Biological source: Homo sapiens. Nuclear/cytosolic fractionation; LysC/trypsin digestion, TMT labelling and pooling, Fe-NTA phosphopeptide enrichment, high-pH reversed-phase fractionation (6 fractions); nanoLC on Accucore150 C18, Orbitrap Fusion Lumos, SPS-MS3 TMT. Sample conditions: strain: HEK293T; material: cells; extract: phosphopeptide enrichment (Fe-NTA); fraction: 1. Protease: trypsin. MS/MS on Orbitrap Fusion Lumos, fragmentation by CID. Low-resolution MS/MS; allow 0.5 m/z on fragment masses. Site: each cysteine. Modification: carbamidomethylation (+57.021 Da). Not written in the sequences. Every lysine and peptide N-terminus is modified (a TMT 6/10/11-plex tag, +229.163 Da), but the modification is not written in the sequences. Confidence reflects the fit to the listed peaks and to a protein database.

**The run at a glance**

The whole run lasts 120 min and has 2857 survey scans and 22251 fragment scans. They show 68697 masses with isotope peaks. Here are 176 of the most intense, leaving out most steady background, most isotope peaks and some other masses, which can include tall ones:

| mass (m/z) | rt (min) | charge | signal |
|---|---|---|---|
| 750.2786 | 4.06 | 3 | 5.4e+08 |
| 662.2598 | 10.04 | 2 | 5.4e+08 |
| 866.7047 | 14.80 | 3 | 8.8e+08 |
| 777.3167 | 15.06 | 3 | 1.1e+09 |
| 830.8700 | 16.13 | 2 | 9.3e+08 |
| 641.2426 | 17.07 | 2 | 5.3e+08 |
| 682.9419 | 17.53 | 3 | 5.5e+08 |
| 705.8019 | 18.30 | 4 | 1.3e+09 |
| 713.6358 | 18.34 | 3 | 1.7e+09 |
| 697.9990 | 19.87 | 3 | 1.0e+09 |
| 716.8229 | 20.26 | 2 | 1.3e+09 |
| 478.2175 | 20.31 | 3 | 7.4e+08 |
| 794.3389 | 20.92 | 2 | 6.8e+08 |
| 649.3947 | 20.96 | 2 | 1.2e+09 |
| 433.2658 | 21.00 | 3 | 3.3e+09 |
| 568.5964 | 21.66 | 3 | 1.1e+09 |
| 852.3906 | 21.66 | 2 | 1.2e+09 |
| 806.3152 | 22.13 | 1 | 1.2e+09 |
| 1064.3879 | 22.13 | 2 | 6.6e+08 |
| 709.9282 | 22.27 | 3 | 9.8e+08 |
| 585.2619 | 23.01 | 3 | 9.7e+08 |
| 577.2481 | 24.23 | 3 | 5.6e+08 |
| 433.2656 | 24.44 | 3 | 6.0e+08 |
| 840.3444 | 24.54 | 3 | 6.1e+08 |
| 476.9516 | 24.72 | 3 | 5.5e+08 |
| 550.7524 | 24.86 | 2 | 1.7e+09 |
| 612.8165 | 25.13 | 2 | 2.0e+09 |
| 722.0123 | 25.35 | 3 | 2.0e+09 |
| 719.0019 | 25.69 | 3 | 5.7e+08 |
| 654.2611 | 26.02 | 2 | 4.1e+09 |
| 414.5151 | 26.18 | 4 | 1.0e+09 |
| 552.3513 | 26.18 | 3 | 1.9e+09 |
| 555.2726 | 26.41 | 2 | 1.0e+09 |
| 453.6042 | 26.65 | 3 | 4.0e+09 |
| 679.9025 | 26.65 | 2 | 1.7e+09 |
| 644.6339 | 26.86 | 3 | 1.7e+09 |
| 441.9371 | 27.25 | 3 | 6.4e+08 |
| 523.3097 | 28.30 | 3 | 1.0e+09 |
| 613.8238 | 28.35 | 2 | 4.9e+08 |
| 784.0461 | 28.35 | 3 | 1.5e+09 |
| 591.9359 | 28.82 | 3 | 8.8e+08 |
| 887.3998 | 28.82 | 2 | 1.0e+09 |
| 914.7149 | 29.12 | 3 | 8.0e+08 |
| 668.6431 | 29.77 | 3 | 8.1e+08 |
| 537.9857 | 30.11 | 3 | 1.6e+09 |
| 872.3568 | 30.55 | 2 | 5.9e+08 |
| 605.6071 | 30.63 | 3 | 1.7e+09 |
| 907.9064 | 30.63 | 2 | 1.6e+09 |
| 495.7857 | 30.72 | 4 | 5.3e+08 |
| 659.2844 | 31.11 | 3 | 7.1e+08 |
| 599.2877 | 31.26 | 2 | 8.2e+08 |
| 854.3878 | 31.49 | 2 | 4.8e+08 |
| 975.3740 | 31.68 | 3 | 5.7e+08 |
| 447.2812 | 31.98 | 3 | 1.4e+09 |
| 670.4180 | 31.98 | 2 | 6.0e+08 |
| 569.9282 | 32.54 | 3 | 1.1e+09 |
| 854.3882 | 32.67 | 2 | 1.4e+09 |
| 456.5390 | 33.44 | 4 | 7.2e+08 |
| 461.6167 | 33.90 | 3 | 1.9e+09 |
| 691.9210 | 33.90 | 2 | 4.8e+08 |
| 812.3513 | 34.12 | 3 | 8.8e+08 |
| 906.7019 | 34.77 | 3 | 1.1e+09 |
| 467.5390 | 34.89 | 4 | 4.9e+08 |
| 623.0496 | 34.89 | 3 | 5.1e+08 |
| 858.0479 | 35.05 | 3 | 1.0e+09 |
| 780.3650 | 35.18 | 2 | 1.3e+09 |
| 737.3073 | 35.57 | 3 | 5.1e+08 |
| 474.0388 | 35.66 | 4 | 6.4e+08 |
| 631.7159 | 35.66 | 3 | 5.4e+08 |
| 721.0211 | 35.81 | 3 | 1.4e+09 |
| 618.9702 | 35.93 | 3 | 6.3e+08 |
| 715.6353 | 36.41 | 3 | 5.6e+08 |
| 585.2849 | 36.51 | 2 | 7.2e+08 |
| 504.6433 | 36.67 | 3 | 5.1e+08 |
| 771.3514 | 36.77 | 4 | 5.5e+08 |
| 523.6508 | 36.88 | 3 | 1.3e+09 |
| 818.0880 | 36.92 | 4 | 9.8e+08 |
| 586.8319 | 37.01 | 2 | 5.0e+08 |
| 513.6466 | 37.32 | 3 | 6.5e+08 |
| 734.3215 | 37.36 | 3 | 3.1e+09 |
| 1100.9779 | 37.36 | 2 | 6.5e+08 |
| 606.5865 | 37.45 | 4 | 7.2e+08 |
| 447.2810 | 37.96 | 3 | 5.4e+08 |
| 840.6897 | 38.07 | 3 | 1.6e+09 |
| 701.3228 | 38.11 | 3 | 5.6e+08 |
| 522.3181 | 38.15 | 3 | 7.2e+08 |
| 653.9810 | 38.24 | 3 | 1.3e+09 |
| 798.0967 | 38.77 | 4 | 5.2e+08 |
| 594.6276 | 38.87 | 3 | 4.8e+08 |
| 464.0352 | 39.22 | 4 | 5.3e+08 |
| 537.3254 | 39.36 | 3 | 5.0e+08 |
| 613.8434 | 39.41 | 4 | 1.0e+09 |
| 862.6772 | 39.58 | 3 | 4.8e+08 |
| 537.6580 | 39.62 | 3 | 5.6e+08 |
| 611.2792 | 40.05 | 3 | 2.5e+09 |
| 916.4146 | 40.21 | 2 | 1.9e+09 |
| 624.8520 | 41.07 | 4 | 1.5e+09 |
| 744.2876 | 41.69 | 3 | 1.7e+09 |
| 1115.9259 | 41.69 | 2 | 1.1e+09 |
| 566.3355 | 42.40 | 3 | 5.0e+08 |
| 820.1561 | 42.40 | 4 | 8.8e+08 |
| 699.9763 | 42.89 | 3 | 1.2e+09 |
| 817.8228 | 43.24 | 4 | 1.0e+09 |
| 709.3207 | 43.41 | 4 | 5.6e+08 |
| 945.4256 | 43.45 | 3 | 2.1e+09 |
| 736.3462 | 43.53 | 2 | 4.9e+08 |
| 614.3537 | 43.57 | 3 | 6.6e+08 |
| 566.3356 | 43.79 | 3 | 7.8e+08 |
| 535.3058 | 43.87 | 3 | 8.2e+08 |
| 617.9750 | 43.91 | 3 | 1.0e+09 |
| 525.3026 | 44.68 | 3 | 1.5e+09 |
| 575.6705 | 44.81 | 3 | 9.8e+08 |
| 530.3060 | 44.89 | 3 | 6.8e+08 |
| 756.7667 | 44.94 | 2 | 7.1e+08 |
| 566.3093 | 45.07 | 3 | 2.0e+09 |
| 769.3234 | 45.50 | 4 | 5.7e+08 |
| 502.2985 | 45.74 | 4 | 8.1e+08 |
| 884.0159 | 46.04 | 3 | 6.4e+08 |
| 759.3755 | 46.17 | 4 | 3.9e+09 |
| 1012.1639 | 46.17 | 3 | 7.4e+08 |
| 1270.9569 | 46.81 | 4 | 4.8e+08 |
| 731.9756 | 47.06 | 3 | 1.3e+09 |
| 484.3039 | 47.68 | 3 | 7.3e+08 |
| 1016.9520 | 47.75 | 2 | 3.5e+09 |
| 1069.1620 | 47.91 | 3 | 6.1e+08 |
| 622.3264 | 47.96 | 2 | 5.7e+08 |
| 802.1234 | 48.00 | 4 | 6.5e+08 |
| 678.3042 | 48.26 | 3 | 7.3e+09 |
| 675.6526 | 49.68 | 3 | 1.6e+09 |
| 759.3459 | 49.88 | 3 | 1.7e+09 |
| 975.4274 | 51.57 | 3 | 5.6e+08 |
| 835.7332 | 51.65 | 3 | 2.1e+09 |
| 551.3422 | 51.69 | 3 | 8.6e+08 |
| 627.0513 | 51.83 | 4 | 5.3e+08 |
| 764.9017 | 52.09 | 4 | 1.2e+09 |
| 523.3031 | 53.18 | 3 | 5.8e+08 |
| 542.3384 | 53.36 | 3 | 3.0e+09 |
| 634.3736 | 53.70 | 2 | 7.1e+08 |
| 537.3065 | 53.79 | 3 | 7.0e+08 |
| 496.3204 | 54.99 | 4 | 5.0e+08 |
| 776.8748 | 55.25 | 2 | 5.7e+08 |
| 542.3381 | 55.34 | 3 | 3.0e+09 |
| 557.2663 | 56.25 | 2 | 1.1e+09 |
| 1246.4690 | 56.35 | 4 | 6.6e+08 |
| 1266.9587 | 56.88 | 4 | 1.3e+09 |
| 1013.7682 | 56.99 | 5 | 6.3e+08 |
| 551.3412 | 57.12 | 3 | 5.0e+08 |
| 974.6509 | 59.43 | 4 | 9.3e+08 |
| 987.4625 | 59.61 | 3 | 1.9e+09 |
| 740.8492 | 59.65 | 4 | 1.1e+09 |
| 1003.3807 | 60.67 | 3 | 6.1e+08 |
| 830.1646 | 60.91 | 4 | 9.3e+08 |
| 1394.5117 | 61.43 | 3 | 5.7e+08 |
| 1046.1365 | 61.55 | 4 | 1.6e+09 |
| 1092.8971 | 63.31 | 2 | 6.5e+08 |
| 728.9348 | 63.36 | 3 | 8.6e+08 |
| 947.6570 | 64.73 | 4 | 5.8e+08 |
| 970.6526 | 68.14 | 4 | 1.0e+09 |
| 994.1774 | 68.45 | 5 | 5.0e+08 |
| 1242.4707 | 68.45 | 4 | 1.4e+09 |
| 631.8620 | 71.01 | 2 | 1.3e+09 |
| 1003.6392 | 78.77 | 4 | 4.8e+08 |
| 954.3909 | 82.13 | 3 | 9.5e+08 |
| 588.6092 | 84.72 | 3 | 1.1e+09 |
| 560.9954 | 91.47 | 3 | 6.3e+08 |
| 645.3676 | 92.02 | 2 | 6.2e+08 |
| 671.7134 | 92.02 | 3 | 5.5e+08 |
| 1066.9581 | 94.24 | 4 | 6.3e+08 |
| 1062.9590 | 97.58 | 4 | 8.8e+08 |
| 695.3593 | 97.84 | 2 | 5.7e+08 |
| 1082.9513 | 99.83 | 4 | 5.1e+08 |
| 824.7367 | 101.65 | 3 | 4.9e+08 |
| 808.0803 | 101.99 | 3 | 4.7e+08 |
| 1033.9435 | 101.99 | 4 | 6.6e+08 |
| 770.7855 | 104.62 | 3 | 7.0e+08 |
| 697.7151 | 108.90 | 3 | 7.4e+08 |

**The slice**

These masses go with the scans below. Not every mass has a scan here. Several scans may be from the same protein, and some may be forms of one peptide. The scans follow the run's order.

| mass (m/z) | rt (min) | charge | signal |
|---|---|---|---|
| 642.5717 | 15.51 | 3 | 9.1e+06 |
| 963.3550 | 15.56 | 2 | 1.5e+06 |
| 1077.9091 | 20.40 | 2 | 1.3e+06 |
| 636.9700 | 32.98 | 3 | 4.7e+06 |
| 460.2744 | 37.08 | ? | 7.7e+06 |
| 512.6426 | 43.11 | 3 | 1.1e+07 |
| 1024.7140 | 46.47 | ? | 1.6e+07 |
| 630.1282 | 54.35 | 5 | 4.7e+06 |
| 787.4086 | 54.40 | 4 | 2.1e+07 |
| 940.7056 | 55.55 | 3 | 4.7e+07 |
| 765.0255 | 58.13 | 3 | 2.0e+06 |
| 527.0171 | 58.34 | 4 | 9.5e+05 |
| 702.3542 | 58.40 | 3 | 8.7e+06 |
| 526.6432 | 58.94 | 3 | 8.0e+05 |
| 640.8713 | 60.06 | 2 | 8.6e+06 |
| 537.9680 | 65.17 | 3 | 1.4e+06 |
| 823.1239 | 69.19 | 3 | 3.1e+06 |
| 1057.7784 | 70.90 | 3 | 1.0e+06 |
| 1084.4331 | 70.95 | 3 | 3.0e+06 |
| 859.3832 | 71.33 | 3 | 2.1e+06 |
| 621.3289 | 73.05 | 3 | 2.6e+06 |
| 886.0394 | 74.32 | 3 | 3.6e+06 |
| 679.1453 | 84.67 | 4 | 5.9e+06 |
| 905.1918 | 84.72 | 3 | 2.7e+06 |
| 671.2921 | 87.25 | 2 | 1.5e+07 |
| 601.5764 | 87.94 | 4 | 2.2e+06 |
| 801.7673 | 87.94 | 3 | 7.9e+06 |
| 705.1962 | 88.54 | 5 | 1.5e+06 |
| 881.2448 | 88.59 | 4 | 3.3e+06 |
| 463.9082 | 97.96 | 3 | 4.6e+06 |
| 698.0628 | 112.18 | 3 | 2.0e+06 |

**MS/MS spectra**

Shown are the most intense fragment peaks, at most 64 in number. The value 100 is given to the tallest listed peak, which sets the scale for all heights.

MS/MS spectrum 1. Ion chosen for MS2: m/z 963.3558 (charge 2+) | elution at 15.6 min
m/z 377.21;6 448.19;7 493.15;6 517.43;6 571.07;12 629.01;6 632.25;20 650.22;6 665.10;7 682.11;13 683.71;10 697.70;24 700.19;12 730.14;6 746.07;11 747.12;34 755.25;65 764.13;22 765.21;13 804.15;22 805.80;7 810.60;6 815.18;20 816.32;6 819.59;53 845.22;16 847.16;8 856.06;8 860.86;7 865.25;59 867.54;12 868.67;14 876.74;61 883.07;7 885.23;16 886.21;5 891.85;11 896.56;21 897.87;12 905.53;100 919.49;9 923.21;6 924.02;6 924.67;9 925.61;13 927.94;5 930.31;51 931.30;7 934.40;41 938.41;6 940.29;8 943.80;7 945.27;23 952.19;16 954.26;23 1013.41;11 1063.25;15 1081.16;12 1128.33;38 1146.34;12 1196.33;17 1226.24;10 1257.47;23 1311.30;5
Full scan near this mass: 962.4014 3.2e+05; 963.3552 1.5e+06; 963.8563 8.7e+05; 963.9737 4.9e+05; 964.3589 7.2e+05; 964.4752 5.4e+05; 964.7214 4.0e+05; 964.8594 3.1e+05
Proposed peptide: FAS[Phospho]DDEHDEHDENG, 0.99
From: Lupus La protein (SSB, P05455)
Ions assigned: y5 = 571.07, y6 = 700.19, y7 = 815.18, y8 = 952.19, y9 = 1081.16, y10 = 1196.33, y11 = 1311.30, b1 = 377.21, b2 = 448.19, b4 = 730.14, b5 = 845.22, b8 = 1226.24, y6-H2O = 682.11, y9-H2O = 1063.25, b3-H3PO4 = 517.43, b4-H3PO4 = 632.25, b5-H3PO4 = 747.12, b7-H3PO4 = 1013.41, b8-H3PO4 = 1128.33, b9-H3PO4 = 1257.47, b10-H3PO4 2+ = 697.70, b11-H3PO4 2+ = 755.25, b12-H3PO4 2+ = 819.59, b13-H3PO4 2+ = 876.74, precursor-H2O 2+ = 954.26, y7 13C = 816.32

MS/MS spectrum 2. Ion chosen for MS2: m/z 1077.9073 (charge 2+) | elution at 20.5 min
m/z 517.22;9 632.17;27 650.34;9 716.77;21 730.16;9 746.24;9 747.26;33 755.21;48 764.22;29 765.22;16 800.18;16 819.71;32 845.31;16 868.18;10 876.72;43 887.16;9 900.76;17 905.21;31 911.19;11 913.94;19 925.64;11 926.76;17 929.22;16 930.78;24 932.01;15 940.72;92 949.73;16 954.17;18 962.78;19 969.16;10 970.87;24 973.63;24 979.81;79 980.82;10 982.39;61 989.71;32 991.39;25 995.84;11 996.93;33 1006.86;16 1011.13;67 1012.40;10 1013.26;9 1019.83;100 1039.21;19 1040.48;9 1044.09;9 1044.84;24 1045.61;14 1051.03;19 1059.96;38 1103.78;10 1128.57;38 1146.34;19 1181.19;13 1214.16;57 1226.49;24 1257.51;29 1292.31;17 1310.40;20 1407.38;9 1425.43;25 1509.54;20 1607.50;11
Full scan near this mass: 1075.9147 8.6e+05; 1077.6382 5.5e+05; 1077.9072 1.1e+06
Against scan 1, the neutral mass is about 229.10 Da heavier. Recurring here: that scan's b4, b5 and b8. Shifted by that mass: scan 1's y5 to 800.18 (y8 here), y6 to 929.22 (y9 here), y9 to 1310.40 (y12 here), y10 to 1425.43 (y13 here).
Proposed peptide: FAS[Phospho]DDEHDEHDENGATG, 0.99
From: Lupus La protein (SSB, P05455)
Ions assigned: y8 = 800.18, y9 = 929.22, y12 = 1310.40, y13 = 1425.43, b4 = 730.16, b5 = 845.31, b8 = 1226.49, b11 = 1607.50, b3-H3PO4 = 517.22, b4-H3PO4 = 632.17, b5-H3PO4 = 747.26, b8-H3PO4 = 1128.57, b9-H3PO4 = 1257.51, b11-H3PO4 = 1509.54, b11-H3PO4 2+ = 755.21, b12-H3PO4 2+ = 819.71, b14-H3PO4 2+ = 905.21, b15-H3PO4 2+ = 940.72, b16-H3PO4 2+ = 991.39, b13-H3PO4 2+ or b6-H3PO4 = 876.72

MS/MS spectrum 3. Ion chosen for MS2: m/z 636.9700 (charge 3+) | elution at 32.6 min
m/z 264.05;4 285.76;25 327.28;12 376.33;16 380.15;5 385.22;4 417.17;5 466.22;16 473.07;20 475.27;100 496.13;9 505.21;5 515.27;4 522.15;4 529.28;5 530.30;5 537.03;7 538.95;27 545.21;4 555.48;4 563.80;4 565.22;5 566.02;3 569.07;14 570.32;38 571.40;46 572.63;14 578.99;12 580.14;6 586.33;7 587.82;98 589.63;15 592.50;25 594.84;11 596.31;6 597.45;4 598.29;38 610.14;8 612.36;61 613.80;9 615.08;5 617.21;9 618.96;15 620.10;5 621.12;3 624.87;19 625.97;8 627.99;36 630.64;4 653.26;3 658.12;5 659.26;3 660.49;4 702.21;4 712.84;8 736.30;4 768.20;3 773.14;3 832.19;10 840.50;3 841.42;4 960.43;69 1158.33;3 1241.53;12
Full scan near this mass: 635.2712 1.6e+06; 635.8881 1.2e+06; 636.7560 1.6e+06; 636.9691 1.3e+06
Proposed peptide: EGEDGDQPTT[Phospho]PPK, 0.98
From: DNA ligase 1 (LIG1, P18858)
Ions assigned: y2 = 473.07, y3 = 570.32, y3 2+ = 285.76, y6 2+ = 475.27, b3 = 545.21, b6 = 832.19, b7 = 960.43, b8 2+ = 529.28, b9 = 1158.33, y4-H3PO4 = 653.26, y4-H3PO4 2+ = 327.28, y6-H2O 2+ = 466.22, y8-H2O 2+ = 587.82, b10-H3PO4 = 1241.53, y1 or y4 2+ = 376.33

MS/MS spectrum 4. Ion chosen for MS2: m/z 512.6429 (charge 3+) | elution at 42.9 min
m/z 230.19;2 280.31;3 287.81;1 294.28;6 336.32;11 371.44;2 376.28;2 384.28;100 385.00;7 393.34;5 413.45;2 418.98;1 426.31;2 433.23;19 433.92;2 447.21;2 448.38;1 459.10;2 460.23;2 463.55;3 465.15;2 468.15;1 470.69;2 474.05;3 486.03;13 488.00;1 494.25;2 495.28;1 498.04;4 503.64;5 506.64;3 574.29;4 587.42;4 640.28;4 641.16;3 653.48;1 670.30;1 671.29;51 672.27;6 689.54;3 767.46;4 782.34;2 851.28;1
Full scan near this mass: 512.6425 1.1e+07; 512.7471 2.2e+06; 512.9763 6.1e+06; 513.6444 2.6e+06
Proposed peptide: KPT[Phospho]PPTK, 0.98
From: CD2-associated protein (CD2AP, Q9Y5K6)
Ions assigned: y3 = 574.29, y4 = 671.29, y4 2+ = 336.32, b1 = 587.42, b1 2+ = 294.28, b3-H3PO4 = 767.46, b3-H3PO4 2+ = 384.28, b3 2+ or b4-H3PO4 2+ = 433.23, y4 13C = 672.27

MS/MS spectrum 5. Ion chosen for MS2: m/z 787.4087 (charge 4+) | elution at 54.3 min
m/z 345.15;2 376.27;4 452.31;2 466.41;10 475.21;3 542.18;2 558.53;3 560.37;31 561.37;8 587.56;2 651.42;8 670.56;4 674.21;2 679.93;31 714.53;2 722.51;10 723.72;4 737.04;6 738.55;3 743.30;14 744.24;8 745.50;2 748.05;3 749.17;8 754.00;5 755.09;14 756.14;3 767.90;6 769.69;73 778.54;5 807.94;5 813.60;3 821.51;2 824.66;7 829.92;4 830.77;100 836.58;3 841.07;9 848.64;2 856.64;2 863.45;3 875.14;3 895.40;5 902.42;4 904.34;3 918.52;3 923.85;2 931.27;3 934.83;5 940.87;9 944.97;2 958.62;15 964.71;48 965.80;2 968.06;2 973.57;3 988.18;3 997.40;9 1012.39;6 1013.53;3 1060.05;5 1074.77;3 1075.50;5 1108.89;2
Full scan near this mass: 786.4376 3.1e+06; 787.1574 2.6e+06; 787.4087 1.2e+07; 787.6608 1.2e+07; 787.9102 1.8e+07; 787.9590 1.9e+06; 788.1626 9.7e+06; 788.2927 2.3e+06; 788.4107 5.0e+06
Proposed peptide: DAASKPSGEGSFSKPGDGGS[Phospho]PSK, 0.98
From: Insulin receptor substrate 4 (IRS4, O14654)
Ions assigned: y1 = 376.27, y3 = 560.37, y15 2+ = 988.18, b1 = 345.15, b5 2+ = 466.41, b17 3+ = 769.69, y6-H3PO4 = 743.30, b20-H3PO4 3+ = 830.77, b10 2+ or b14 3+ = 679.93, y3 13C = 561.37, y6-H3PO4 13C = 744.24

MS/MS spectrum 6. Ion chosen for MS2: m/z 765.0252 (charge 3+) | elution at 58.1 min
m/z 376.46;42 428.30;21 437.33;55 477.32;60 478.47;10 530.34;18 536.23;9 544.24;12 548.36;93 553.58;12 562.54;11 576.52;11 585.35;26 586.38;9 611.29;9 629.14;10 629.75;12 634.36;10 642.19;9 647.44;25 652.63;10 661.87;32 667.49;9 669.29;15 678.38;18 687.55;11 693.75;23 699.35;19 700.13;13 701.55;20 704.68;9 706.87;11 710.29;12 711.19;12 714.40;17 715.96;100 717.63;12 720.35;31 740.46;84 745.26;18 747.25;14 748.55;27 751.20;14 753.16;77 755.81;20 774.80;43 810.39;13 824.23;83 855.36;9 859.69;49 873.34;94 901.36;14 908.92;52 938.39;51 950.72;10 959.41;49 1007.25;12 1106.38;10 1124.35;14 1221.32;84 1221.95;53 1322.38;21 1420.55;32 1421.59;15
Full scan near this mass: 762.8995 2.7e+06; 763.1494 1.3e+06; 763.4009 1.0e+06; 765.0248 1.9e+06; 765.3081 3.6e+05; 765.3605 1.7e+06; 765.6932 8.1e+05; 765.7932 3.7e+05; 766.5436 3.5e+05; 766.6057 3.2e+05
Proposed peptide: AET[Phospho]PTESVS[Phospho]EPEVATK, 0.85; or AETPT[Phospho]ESVS[Phospho]EPEVATK, 0.05; or AET[Phospho]PTES[Phospho]VSEPEVATK, 0.05
From: DNA ligase 1 (LIG1, P18858)
Ions assigned, taking the likeliest candidate: y1 = 376.46, y2 = 477.32, y3 = 548.36, y4 = 647.44, y6 2+ = 437.33, y8 2+ = 585.35, y10 2+ = 678.38, b3 = 611.29, b6 = 938.39, b8 = 1124.35, b10 = 1420.55, b13 2+ = 873.34, b14 2+ = 908.92, b15 2+ = 959.41, y3-H2O = 530.34, y10-H2O 2+ = 669.29, b10-H3PO4 2+ = 661.87, b11-H3PO4 2+ = 710.29, b12-H3PO4 2+ = 774.80, b12 2+ or b13-H3PO4 2+ = 824.23, y2 13C = 478.47, b10 13C = 1421.59

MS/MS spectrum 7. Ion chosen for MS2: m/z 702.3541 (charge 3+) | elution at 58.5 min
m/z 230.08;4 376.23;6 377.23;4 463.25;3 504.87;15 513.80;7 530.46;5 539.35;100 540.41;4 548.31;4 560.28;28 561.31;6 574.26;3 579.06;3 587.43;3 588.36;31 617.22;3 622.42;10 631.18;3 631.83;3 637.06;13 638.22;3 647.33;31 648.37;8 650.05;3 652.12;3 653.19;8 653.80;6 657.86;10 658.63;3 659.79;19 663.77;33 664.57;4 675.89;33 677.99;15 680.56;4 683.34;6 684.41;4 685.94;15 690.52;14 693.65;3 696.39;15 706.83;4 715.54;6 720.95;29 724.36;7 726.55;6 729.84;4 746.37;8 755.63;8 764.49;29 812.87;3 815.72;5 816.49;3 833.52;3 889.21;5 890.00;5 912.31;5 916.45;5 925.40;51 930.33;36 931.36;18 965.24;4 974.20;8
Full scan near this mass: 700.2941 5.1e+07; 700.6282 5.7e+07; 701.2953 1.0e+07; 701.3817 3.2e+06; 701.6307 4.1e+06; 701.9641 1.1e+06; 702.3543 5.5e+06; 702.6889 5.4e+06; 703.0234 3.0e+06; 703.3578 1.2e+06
Proposed peptide: FMEQSRS[Phospho]PSVSPSK, 0.95
From: Syndetin (VPS50, Q96JG6)
Ions assigned: y1 = 376.23, y2 = 463.25, y3 = 560.28, y4 = 647.33, y5 = 746.37, y6 = 833.52, y7 = 930.33, b6 2+ = 504.87, b7 2+ = 588.36, b10 2+ = 729.84, y11-H3PO4 2+ = 685.94, b7-H3PO4 2+ = 539.35, b9-H3PO4 2+ = 631.18, b10-H2O 2+ = 720.95, b11-H3PO4 2+ = 724.36, b11-H2O 2+ = 764.49, precursor-H2O 3+ = 696.39, y3 13C = 561.31, y4 13C = 648.37, y7 13C = 931.36

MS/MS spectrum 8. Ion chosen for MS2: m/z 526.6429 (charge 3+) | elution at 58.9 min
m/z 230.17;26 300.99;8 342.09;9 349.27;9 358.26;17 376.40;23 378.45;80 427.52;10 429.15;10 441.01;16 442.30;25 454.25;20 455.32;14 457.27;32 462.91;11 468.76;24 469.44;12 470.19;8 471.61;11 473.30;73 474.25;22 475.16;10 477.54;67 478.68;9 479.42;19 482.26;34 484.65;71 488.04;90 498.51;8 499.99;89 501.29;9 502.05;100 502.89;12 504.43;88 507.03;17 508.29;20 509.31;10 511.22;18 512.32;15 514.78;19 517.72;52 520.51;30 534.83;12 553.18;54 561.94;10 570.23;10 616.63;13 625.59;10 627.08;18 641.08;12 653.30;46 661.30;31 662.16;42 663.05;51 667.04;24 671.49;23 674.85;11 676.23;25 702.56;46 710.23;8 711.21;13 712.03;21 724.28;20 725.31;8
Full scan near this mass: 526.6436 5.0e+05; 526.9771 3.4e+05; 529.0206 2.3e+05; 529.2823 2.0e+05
Proposed peptide: QRLGT[Phospho]AAPPK via the M+1 peak, 0.90
From: Brefeldin A-inhibited guanine nucleotide-exchange protein 2 (ARFGEF2, Q9Y6D5)
Ions assigned: y1 = 376.40, y2 = 473.30, y3 = 570.23, b1 = 358.26, b6 2+ = 468.76, b7 2+ = 504.43, b8 2+ = 553.18, precursor-H2O 3+ = 520.51, y2 13C = 474.25

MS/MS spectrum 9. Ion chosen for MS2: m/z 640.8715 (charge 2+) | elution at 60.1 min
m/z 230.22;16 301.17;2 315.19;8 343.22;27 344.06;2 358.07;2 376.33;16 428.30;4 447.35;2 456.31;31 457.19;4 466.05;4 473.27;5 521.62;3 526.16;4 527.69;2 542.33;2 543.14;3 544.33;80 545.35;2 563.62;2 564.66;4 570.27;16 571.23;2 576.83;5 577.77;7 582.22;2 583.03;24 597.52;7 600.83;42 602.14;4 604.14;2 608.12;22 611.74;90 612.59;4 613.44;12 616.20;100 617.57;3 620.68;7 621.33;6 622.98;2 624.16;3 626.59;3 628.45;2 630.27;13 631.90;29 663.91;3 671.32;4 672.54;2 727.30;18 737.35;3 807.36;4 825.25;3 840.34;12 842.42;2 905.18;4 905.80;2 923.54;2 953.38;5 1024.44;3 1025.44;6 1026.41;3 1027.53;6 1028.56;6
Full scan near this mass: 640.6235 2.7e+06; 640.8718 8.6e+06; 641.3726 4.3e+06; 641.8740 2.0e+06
Proposed peptide: LLNS[Phospho]PAK, 0.99
From: DNA repair protein REV1 (REV1, Q9UBZ9)
Ions assigned: y1 = 376.33, y2 = 447.35, y3 = 544.33, b1 = 343.22, b2 = 456.31, b3 = 570.27, b4 = 737.35, y4-H3PO4 = 613.44, y5-H3PO4 = 727.30, a1 = 315.19, a2 = 428.30, a3 = 542.33, precursor-H2O 2+ = 631.90, b2 13C = 457.19, y3 13C = 545.35, b3 13C = 571.23

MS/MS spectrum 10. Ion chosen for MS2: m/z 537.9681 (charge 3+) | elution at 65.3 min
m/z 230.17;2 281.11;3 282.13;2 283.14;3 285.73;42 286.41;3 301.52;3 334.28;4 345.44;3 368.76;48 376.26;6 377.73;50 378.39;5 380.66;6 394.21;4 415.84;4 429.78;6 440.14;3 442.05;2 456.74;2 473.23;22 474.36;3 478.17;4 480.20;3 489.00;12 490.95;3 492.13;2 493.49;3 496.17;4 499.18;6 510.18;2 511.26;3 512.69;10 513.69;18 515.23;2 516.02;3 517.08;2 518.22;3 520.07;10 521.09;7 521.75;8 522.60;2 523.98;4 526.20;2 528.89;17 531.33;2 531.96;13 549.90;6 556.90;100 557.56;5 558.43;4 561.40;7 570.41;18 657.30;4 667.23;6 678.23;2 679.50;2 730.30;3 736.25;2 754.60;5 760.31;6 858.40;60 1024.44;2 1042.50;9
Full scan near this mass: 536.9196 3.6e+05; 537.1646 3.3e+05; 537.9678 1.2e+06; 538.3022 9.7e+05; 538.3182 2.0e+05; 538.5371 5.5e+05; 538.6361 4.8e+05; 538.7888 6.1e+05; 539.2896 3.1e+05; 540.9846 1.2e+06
Proposed peptide: VS[Phospho]PPPAPSPPK, 0.99
From: Insulin receptor substrate 4 (IRS4, O14654)
Ions assigned: y1 = 376.26, y2 = 473.23, y3 = 570.41, y3 2+ = 285.73, y4 = 657.30, y5 = 754.60, y5 2+ = 377.73, b2 = 496.17, b5 2+ = 394.21, b6 = 858.40, b8 = 1042.50, y5-H2O 2+ = 368.76, b8-H2O 2+ = 512.69, b8 2+ or b9-H3PO4 2+ = 521.75, precursor-H2O 3+ = 531.96, y2 13C = 474.36

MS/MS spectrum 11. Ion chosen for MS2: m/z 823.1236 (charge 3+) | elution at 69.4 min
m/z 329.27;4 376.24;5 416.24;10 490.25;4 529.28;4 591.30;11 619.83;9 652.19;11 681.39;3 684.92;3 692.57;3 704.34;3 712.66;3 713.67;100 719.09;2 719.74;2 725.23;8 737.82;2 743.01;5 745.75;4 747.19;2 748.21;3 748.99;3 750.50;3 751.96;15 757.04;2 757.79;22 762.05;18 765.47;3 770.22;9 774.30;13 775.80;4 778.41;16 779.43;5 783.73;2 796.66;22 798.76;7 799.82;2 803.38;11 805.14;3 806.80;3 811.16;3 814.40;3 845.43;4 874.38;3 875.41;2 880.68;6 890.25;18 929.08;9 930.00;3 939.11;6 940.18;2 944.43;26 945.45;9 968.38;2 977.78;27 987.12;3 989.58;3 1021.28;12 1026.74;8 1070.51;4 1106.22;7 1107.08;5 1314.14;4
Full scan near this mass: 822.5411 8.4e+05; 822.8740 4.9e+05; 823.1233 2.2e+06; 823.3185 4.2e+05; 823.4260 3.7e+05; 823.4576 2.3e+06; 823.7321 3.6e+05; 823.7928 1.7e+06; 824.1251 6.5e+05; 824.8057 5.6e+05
Proposed peptide: VSPPPAPS[Phospho]PPKAPDTNK, 0.99
From: Insulin receptor substrate 4 (IRS4, O14654)
Ions assigned: y1 = 376.24, y2 = 490.25, y3 = 591.30, y5 = 803.38, y6 = 874.38, y9 2+ = 713.67, y11 2+ = 845.43, y15 2+ = 1026.74, b1 = 329.27, b2 = 416.24, b6 = 778.41, b14 2+ = 939.11, b15 2+ = 989.58, y14-H3PO4 2+ = 929.08, y16-H3PO4 2+ = 1021.28, b8-H3PO4 = 944.43, b14-H3PO4 2+ = 890.25, y11-H3PO4 2+ or y10 2+ = 796.66, y15-H3PO4 2+ or y14 2+ = 977.78, b6 13C = 779.43, b8-H3PO4 13C = 945.45

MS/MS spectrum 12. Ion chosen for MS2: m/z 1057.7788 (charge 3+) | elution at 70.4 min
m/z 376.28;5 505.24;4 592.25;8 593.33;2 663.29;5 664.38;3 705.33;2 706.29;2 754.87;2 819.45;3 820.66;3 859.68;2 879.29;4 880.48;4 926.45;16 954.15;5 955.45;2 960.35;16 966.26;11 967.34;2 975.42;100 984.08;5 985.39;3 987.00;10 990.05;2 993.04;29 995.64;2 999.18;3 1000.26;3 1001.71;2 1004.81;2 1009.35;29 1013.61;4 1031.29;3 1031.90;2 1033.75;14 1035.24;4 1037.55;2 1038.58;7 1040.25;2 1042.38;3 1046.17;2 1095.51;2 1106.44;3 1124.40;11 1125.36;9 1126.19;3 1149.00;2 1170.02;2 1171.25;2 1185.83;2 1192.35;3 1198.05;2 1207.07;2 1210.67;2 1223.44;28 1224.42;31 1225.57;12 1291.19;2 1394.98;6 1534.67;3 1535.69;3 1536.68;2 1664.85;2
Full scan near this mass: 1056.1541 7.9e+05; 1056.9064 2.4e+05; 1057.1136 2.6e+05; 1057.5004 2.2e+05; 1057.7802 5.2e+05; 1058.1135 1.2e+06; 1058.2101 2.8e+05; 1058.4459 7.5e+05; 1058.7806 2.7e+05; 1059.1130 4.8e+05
Proposed peptide: SDNENDGYVPDVEMS[Phospho]DSESEASEK, 0.95
From: Protein Jade-1 (JADE1, Q6IE81)
Ions assigned: y1 = 376.28, y2 = 505.24, y3 = 592.25, y4 = 663.29, y6 = 879.29, y12 2+ = 819.45, y14 2+ = 926.45, b8 = 1124.40, b9 = 1223.44, b12 = 1534.67, b16-H3PO4 2+ = 990.05, b17-H3PO4 2+ = 1033.75, y15-NH3 2+ or y15-H2O 2+ = 966.26, y3 13C = 593.33, y4 13C = 664.38, b8 13C = 1125.36, b12 13C = 1535.69

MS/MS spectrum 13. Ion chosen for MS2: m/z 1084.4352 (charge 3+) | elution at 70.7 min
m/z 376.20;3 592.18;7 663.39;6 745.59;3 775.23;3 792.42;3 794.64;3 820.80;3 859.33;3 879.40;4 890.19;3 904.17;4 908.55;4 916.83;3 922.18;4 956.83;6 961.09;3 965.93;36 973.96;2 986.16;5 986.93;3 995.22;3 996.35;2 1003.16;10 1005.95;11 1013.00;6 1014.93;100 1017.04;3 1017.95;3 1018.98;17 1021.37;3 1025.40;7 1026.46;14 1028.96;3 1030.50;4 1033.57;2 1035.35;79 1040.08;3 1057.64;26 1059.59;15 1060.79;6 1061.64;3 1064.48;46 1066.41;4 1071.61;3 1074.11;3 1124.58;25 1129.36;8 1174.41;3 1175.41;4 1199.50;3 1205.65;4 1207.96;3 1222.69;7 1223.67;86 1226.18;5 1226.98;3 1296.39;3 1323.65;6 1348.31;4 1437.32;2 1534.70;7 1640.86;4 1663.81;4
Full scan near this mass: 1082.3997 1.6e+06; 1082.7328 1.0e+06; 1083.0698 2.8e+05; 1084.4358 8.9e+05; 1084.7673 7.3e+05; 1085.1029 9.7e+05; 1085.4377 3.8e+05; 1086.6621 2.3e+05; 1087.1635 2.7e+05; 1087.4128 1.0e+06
Compared with scan 12, the neutral mass is about 79.97 Da heavier. Shared peaks include scan 12's b8, b9, b12, y1, y4 and y6. Shifted by that mass, divided by the ion's charge: scan 12's y12 2+ to 859.33.
Proposed peptide: SDNENDGYVPDVEMS[Phospho]DS[Phospho]ESEASEK, 0.65; or SDNENDGYVPDVEMS[Phospho]DSES[Phospho]EASEK, 0.25; or SDNENDGYVPDVEMSDS[Phospho]ES[Phospho]EASEK, 0.05
From: Protein Jade-1 (JADE1, Q6IE81)
Ions assigned, taking the likeliest candidate: y1 = 376.20, y4 = 663.39, y5 = 792.42, y6 = 879.40, y8 = 1175.41, y12 2+ = 859.33, y15 2+ = 1014.93, y16 2+ = 1064.48, y18 2+ = 1174.41, b8 = 1124.58, b9 = 1223.67, b12 = 1534.70, b13 = 1663.81, y15-H2O 2+ = 1005.95, y15-H3PO4 2+ or y14 2+ = 965.93

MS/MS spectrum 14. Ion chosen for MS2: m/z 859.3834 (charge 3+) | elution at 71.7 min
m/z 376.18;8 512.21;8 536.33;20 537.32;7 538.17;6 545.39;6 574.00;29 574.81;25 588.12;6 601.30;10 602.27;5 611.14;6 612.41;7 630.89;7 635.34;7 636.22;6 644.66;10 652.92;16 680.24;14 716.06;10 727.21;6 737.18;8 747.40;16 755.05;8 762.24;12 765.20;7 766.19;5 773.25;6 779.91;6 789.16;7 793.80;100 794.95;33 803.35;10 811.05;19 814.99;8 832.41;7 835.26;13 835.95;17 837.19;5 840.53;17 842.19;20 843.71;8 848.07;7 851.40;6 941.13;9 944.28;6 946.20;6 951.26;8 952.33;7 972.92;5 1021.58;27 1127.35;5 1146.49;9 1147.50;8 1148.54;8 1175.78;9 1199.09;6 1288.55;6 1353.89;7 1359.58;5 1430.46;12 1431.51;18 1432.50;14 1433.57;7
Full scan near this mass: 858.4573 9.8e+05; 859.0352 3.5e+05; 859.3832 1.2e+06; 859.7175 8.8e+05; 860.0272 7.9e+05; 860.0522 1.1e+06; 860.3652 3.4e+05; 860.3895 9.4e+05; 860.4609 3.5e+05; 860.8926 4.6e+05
Proposed peptide: SDS[Phospho]ESEEEDLPVGEEVCK, 0.35; or SDSES[Phospho]EEEDLPVGEEVCK, 0.30; or S[Phospho]DSESEEEDLPVGEEVCK, 0.25
From: Insulin receptor substrate 4 (IRS4, O14654)
Ions assigned, taking the likeliest candidate: y1 = 376.18, y2 = 536.33, y3 = 635.34, y8 = 1146.49, y8 2+ = 574.00, b6 = 944.28, b10 = 1430.46, b10 2+ = 716.06, b13 2+ = 842.19, y4-NH3 = 747.40, b13-H3PO4 2+ = 793.80, y2 13C = 537.32

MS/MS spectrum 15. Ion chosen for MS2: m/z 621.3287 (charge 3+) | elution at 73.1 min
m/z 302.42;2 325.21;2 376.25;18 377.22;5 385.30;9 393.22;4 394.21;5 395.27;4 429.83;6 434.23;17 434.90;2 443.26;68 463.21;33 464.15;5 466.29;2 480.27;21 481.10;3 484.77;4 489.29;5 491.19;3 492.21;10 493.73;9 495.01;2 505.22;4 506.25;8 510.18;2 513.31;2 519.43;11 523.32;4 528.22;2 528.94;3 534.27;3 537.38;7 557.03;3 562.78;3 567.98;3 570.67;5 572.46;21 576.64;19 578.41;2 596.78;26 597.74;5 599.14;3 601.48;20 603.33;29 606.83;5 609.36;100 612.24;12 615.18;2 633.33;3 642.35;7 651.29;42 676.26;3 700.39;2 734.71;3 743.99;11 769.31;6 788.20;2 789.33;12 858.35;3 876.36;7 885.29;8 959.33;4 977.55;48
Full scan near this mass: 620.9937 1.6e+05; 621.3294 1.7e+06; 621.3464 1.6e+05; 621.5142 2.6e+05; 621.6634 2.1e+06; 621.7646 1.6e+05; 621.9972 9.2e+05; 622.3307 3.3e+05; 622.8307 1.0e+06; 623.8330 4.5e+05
Proposed peptide: PSVYLSTPSS[Phospho]ASK, 0.65; or PSVYLSTPS[Phospho]SASK, 0.30
From: CD2-associated protein (CD2AP, Q9Y5K6)
Ions assigned, taking the likeliest candidate: y1 = 376.25, y2 = 463.21, y3 = 534.27, y5 = 788.20, y6 = 885.29, y6 2+ = 443.26, y7 2+ = 493.73, b3 = 513.31, b4 = 676.26, b5 = 789.33, b6 = 876.36, b7 = 977.55, b12 2+ = 743.99, y4-H3PO4 = 603.33, y6-H3PO4 2+ = 394.21, y6-H2O 2+ = 434.23, b6-H2O = 858.35, b7-H2O 2+ = 480.27, b9-H2O 2+ = 572.46, b11-H3PO4 2+ = 651.29, y1 13C = 377.22, y2 13C = 464.15

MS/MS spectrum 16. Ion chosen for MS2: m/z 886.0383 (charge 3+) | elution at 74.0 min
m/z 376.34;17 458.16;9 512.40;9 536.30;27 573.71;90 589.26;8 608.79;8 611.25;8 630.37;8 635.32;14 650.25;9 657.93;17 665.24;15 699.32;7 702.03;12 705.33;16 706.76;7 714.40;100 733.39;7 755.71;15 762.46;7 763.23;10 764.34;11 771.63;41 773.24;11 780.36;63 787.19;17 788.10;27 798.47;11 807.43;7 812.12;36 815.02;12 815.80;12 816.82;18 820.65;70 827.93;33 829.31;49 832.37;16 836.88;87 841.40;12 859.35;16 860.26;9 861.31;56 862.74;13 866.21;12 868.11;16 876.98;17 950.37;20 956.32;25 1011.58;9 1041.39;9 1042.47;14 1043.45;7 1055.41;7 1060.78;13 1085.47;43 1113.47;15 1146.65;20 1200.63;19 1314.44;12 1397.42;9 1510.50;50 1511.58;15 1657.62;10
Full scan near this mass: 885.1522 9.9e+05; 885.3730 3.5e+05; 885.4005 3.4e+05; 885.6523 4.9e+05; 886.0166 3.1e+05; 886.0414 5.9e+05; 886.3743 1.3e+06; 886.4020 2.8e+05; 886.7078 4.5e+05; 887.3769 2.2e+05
Proposed peptide: SDS[Phospho]ES[Phospho]EEEDLPVGEEVCK, 0.55; or S[Phospho]DS[Phospho]ESEEEDLPVGEEVCK, 0.25; or S[Phospho]DSES[Phospho]EEEDLPVGEEVCK, 0.20
From: Insulin receptor substrate 4 (IRS4, O14654)
Ions assigned, taking the likeliest candidate: y1 = 376.34, y2 = 536.30, y3 = 635.32, y4 = 764.34, y6 = 950.37, y8 = 1146.65, y8 2+ = 573.71, y12 2+ = 816.82, b9 = 1397.42, b9 2+ = 699.32, b10 = 1510.50, b15 2+ = 1011.58, b16 2+ = 1060.78, b7-H3PO4 = 1055.41, b9-H3PO4 2+ = 650.25, b10-H3PO4 2+ = 706.76, y9 2+ or b4-H3PO4 = 630.37, b10 2+ or b11-H3PO4 2+ = 755.71, b10 13C = 1511.58

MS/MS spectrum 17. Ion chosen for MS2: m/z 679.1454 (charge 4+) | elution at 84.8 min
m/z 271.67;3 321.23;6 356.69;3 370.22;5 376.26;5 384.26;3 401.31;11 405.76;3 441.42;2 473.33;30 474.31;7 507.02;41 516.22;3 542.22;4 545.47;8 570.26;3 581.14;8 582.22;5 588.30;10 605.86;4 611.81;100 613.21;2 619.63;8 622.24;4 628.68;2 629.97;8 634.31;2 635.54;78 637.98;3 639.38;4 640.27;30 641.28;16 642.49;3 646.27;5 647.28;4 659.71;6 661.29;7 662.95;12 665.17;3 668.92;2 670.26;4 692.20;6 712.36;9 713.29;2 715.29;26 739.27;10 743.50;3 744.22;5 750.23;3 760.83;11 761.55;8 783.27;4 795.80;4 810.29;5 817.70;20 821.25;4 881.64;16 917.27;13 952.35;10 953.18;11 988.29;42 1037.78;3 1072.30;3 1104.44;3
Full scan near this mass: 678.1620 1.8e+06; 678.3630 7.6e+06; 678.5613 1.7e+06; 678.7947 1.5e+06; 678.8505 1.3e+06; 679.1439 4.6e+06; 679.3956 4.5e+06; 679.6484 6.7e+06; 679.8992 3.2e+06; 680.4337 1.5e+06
Proposed peptide: PIQSKPQSPVIQAAAVS[Phospho]PK, 0.99
From: Brefeldin A-inhibited guanine nucleotide-exchange protein 2 (ARFGEF2, Q9Y6D5)
Ions assigned: y1 = 376.26, y2 = 473.33, y3 = 640.27, y4 = 739.27, y5 = 810.29, y7 = 952.35, b5 2+ = 507.02, b7 2+ = 619.63, b8 2+ = 662.95, b10 2+ = 760.83, b11 2+ = 817.70, b13 2+ = 917.27, b15 2+ = 988.29, b16 2+ = 1037.78, y3-H3PO4 = 542.22, y3-H2O = 622.24, y3-H3PO4 2+ = 271.67, y5-H3PO4 = 712.36, y5-H3PO4 2+ = 356.69, y9-H2O 2+ = 588.30, b17-H3PO4 2+ = 1072.30, b12 2+ or y6 = 881.64, y2 13C = 474.31, y5-H3PO4 13C = 713.29

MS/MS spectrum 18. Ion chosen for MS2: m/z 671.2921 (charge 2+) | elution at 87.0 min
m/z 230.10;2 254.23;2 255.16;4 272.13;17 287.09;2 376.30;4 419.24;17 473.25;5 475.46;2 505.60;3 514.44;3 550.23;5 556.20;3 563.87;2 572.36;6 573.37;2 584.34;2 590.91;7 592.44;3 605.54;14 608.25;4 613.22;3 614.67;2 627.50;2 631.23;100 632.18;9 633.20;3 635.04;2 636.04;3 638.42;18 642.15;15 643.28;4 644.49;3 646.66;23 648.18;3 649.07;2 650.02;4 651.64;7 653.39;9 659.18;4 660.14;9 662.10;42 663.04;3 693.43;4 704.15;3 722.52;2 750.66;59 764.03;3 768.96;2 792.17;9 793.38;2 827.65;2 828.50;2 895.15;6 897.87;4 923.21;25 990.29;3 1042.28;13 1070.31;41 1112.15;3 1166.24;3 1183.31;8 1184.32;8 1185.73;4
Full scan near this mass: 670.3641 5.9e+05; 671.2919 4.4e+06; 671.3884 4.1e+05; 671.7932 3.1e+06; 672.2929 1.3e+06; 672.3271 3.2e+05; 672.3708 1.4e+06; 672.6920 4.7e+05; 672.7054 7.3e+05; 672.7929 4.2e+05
Proposed peptide: GY[Phospho]MMMFPR, 0.95
From: Insulin receptor substrate 4 (IRS4, O14654)
Ions assigned: y2 = 272.13, y3 = 419.24, y4 = 550.23, b1 = 287.09, b4 = 792.17, b5 = 923.21, b6 = 1070.31, y2-NH3 = 255.16, a6 = 1042.28, precursor-H2O 2+ = 662.10

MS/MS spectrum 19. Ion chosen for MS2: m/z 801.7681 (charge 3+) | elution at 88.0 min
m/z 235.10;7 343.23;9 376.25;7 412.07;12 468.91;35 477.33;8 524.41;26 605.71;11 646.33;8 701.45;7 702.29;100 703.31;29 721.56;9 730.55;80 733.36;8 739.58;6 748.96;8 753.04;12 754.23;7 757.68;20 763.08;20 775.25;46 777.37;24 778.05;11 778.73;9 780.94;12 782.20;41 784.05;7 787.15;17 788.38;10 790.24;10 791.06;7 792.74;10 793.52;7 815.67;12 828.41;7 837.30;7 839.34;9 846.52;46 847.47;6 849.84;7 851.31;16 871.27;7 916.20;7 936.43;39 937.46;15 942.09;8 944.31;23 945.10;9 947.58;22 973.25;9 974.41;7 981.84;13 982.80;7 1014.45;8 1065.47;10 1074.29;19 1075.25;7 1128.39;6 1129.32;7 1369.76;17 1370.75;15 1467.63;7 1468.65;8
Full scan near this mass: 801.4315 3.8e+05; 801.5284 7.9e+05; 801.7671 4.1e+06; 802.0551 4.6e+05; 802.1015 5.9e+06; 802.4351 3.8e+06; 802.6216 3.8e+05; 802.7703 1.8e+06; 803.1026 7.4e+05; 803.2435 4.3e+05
Proposed peptide: IS[Phospho]TYGLPAGGIQPHPQTK, 0.90; or IST[Phospho]YGLPAGGIQPHPQTK, 0.10
From: CD2-associated protein (CD2AP, Q9Y5K6)
Ions assigned, taking the likeliest candidate: y1 = 376.25, y2 = 477.33, y4 = 702.29, y5 = 839.34, y6 = 936.43, y6 2+ = 468.91, y10 2+ = 646.33, y12 2+ = 730.55, y13 2+ = 787.15, y14 2+ = 815.67, y16 2+ = 947.58, b1 = 343.23, b6 = 944.31, b12 = 1467.63, y13-H2O 2+ = 778.05, y17-H3PO4 2+ = 981.84, b2-H3PO4 = 412.07, b5-H3PO4 = 733.36, b6-H3PO4 = 846.52, b10-H3PO4 = 1128.39, b12-H3PO4 = 1369.76, b14 2+ or b15-H3PO4 2+ = 851.31, y4 13C = 703.31, b6-H3PO4 13C = 847.47, y6 13C = 937.46, b12-H3PO4 13C = 1370.75, b12 13C = 1468.65

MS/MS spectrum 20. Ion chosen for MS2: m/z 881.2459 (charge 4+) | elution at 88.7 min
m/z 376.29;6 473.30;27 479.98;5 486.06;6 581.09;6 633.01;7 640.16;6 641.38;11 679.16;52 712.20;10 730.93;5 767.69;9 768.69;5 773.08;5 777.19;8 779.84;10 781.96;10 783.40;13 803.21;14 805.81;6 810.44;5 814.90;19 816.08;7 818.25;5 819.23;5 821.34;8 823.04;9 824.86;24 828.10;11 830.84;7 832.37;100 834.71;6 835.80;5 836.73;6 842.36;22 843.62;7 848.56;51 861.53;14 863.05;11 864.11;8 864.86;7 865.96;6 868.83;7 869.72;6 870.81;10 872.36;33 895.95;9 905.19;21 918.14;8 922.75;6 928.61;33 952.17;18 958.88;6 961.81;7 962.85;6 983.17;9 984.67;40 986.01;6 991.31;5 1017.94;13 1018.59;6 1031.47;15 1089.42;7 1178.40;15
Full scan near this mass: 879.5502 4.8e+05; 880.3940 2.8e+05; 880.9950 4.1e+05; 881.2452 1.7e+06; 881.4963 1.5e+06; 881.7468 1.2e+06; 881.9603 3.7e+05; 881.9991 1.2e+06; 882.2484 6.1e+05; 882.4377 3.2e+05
Compared with scan 17, the neutral mass is about 808.40 Da heavier. Recurring here: that scan's y1, y2 and y5.
Proposed peptide: ELEKPIQSKPQS[Phospho]PVIQAAAVS[Phospho]PK, 0.95
From: Brefeldin A-inhibited guanine nucleotide-exchange protein 2 (ARFGEF2, Q9Y6D5)
Ions assigned: y1 = 376.29, y2 = 473.30, y5 = 810.44, b4 2+ = 479.98, b14 3+ = 777.19, b15 3+ = 814.90, b18 3+ = 905.19, b19 3+ = 928.61, y4-H3PO4 = 641.38, y6-H3PO4 = 783.40, b12-H3PO4 3+ = 679.16, b17-H3PO4 3+ = 848.56, b18-H3PO4 3+ = 872.36, b21-H3PO4 3+ = 984.67, y21 3+ or b12-H3PO4 2+ = 1017.94

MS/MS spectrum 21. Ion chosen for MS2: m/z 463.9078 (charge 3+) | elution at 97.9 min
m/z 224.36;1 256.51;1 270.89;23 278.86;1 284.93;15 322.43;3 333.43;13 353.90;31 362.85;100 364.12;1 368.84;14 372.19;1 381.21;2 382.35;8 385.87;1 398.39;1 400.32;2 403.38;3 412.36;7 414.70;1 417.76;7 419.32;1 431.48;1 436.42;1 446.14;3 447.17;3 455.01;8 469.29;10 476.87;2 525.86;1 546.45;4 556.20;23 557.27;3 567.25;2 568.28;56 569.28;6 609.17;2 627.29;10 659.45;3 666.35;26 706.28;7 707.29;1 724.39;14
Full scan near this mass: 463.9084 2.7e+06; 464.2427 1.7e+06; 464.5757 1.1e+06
Proposed peptide: AVS[Phospho]VPASFFR, 0.99
From: Insulin receptor substrate 4 (IRS4, O14654)
Ions assigned: y3 = 469.29, y4 = 556.20, y5 = 627.29, y6 = 724.39, y6 2+ = 362.85, b4 = 666.35, b6 2+ = 417.76, y6-H2O 2+ = 353.90, y7-H2O 2+ = 403.38, b4-H3PO4 = 568.28, b4-H3PO4 2+ = 284.93, b5-H3PO4 2+ = 333.43, b6-H3PO4 2+ = 368.84, b5 2+ or b2-H2O = 382.35, y4 13C = 557.27, b4-H3PO4 13C = 569.28

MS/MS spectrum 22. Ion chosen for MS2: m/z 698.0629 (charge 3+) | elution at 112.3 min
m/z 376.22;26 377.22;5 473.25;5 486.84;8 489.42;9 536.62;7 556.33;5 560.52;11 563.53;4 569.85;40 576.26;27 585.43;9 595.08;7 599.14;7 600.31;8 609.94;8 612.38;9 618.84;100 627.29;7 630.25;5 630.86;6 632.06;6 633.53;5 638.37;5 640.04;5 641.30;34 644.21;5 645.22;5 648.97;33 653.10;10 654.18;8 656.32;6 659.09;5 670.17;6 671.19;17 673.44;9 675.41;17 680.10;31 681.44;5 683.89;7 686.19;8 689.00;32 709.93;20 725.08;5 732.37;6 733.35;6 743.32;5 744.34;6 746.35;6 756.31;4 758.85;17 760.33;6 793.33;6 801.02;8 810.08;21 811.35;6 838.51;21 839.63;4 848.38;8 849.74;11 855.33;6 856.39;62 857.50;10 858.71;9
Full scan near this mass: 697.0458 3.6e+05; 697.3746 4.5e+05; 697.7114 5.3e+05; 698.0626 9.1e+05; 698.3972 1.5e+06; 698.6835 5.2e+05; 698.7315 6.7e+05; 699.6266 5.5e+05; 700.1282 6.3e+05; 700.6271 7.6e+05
Proposed peptide: EIALSLPS[Phospho]PEGLSLK, 0.99
From: Peroxisome proliferator-activated receptor gamma coactivator 1-beta (PPARGC1B, Q86YN6)
Ions assigned: y1 = 376.22, y2 = 489.42, y3 = 576.26, y5 = 746.35, y7 2+ = 486.84, y9 2+ = 618.84, y10 2+ = 675.41, b4 = 656.32, b5 = 743.32, b6 = 856.39, b12 2+ = 758.85, b6-H2O = 838.51, b14-H3PO4 2+ = 810.08, b9-H3PO4 2+ or b8 2+ = 560.52, y9-H3PO4 2+ or y8 2+ = 569.85, b12-H3PO4 2+ or y11-H2O 2+ = 709.93, y1 13C = 377.22, b6-H2O 13C = 839.63, b6 13C = 857.50

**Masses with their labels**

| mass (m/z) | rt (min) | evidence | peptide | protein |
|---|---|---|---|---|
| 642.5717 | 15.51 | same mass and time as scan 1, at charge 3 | FAS[Phospho]DDEHDEHDENG | SSB |
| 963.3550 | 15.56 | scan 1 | FAS[Phospho]DDEHDEHDENG | SSB |
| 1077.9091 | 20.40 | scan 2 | FAS[Phospho]DDEHDEHDENGATG | SSB |
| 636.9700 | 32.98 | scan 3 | EGEDGDQPTT[Phospho]PPK | LIG1 |
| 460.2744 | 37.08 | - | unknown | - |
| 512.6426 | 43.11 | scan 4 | KPT[Phospho]PPTK | CD2AP |
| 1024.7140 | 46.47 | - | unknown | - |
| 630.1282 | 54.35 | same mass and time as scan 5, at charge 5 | DAASKPSGEGSFSKPGDGGS[Phospho]PSK | IRS4 |
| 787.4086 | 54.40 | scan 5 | DAASKPSGEGSFSKPGDGGS[Phospho]PSK | IRS4 |
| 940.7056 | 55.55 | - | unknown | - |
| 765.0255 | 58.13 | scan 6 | AET[Phospho]PTESVS[Phospho]EPEVATK (site uncertain) | LIG1 |
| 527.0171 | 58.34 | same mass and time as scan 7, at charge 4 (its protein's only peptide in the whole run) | FMEQSRS[Phospho]PSVSPSK | VPS50 (rests on one peptide) |
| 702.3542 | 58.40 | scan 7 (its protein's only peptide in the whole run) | FMEQSRS[Phospho]PSVSPSK | VPS50 (rests on one peptide) |
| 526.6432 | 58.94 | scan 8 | QRLGT[Phospho]AAPPK via the M+1 peak | ARFGEF2 |
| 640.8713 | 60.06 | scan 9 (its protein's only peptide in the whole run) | LLNS[Phospho]PAK | REV1 (rests on one peptide) |
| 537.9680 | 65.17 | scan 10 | VS[Phospho]PPPAPSPPK | IRS4 |
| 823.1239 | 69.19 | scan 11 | VSPPPAPS[Phospho]PPKAPDTNK | IRS4 |
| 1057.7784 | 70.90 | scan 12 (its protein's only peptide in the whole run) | SDNENDGYVPDVEMS[Phospho]DSESEASEK | JADE1 (rests on one peptide) |
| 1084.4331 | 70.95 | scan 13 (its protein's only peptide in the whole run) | SDNENDGYVPDVEMS[Phospho]DS[Phospho]ESEASEK (site uncertain) | JADE1 (rests on one peptide) |
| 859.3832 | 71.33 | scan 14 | SDS[Phospho]ESEEEDLPVGEEVCK (site uncertain) | IRS4 |
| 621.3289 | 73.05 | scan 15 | PSVYLSTPSS[Phospho]ASK (site uncertain) | CD2AP |
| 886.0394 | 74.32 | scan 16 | SDS[Phospho]ES[Phospho]EEEDLPVGEEVCK (site uncertain) | IRS4 |
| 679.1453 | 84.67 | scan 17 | PIQSKPQSPVIQAAAVS[Phospho]PK | ARFGEF2 |
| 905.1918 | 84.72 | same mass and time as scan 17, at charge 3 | PIQSKPQSPVIQAAAVS[Phospho]PK | ARFGEF2 |
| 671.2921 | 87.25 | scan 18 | GY[Phospho]MMMFPR | IRS4 |
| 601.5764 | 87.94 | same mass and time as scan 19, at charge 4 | IS[Phospho]TYGLPAGGIQPHPQTK (site uncertain) | CD2AP |
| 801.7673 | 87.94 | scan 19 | IS[Phospho]TYGLPAGGIQPHPQTK (site uncertain) | CD2AP |
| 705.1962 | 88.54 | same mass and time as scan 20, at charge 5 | ELEKPIQSKPQS[Phospho]PVIQAAAVS[Phospho]PK | ARFGEF2 |
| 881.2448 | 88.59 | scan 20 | ELEKPIQSKPQS[Phospho]PVIQAAAVS[Phospho]PK | ARFGEF2 |
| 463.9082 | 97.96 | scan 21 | AVS[Phospho]VPASFFR | IRS4 |
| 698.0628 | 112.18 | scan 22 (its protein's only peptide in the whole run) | EIALSLPS[Phospho]PEGLSLK | PPARGC1B (rests on one peptide) |

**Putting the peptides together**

- Scans 1 and 2: 2 peptides of Lupus La protein (SSB, P05455). These scans cover residues 364-380 of its 408 residues.
- Scans 3 and 6: 2 peptides of DNA ligase 1 (LIG1, P18858). These scans cover residues 174-186 and 193-208 of its 919 residues.
- Scans 4, 15 and 19: 3 peptides of CD2-associated protein (CD2AP, Q9Y5K6). These scans cover residues 85-102, 391-397 and 545-557 of its 639 residues.
- Scans 5, 10, 11, 14, 16, 18 and 21: 6 peptides of Insulin receptor substrate 4 (IRS4, O14654). These scans cover residues 64-81, 425-434, 742-766 and 853-875 of its 1257 residues.
- Scans 8, 17 and 20: 3 peptides of Brefeldin A-inhibited guanine nucleotide-exchange protein 2 (ARFGEF2, Q9Y6D5). These scans cover residues 50-59 and 207-229 of its 1785 residues.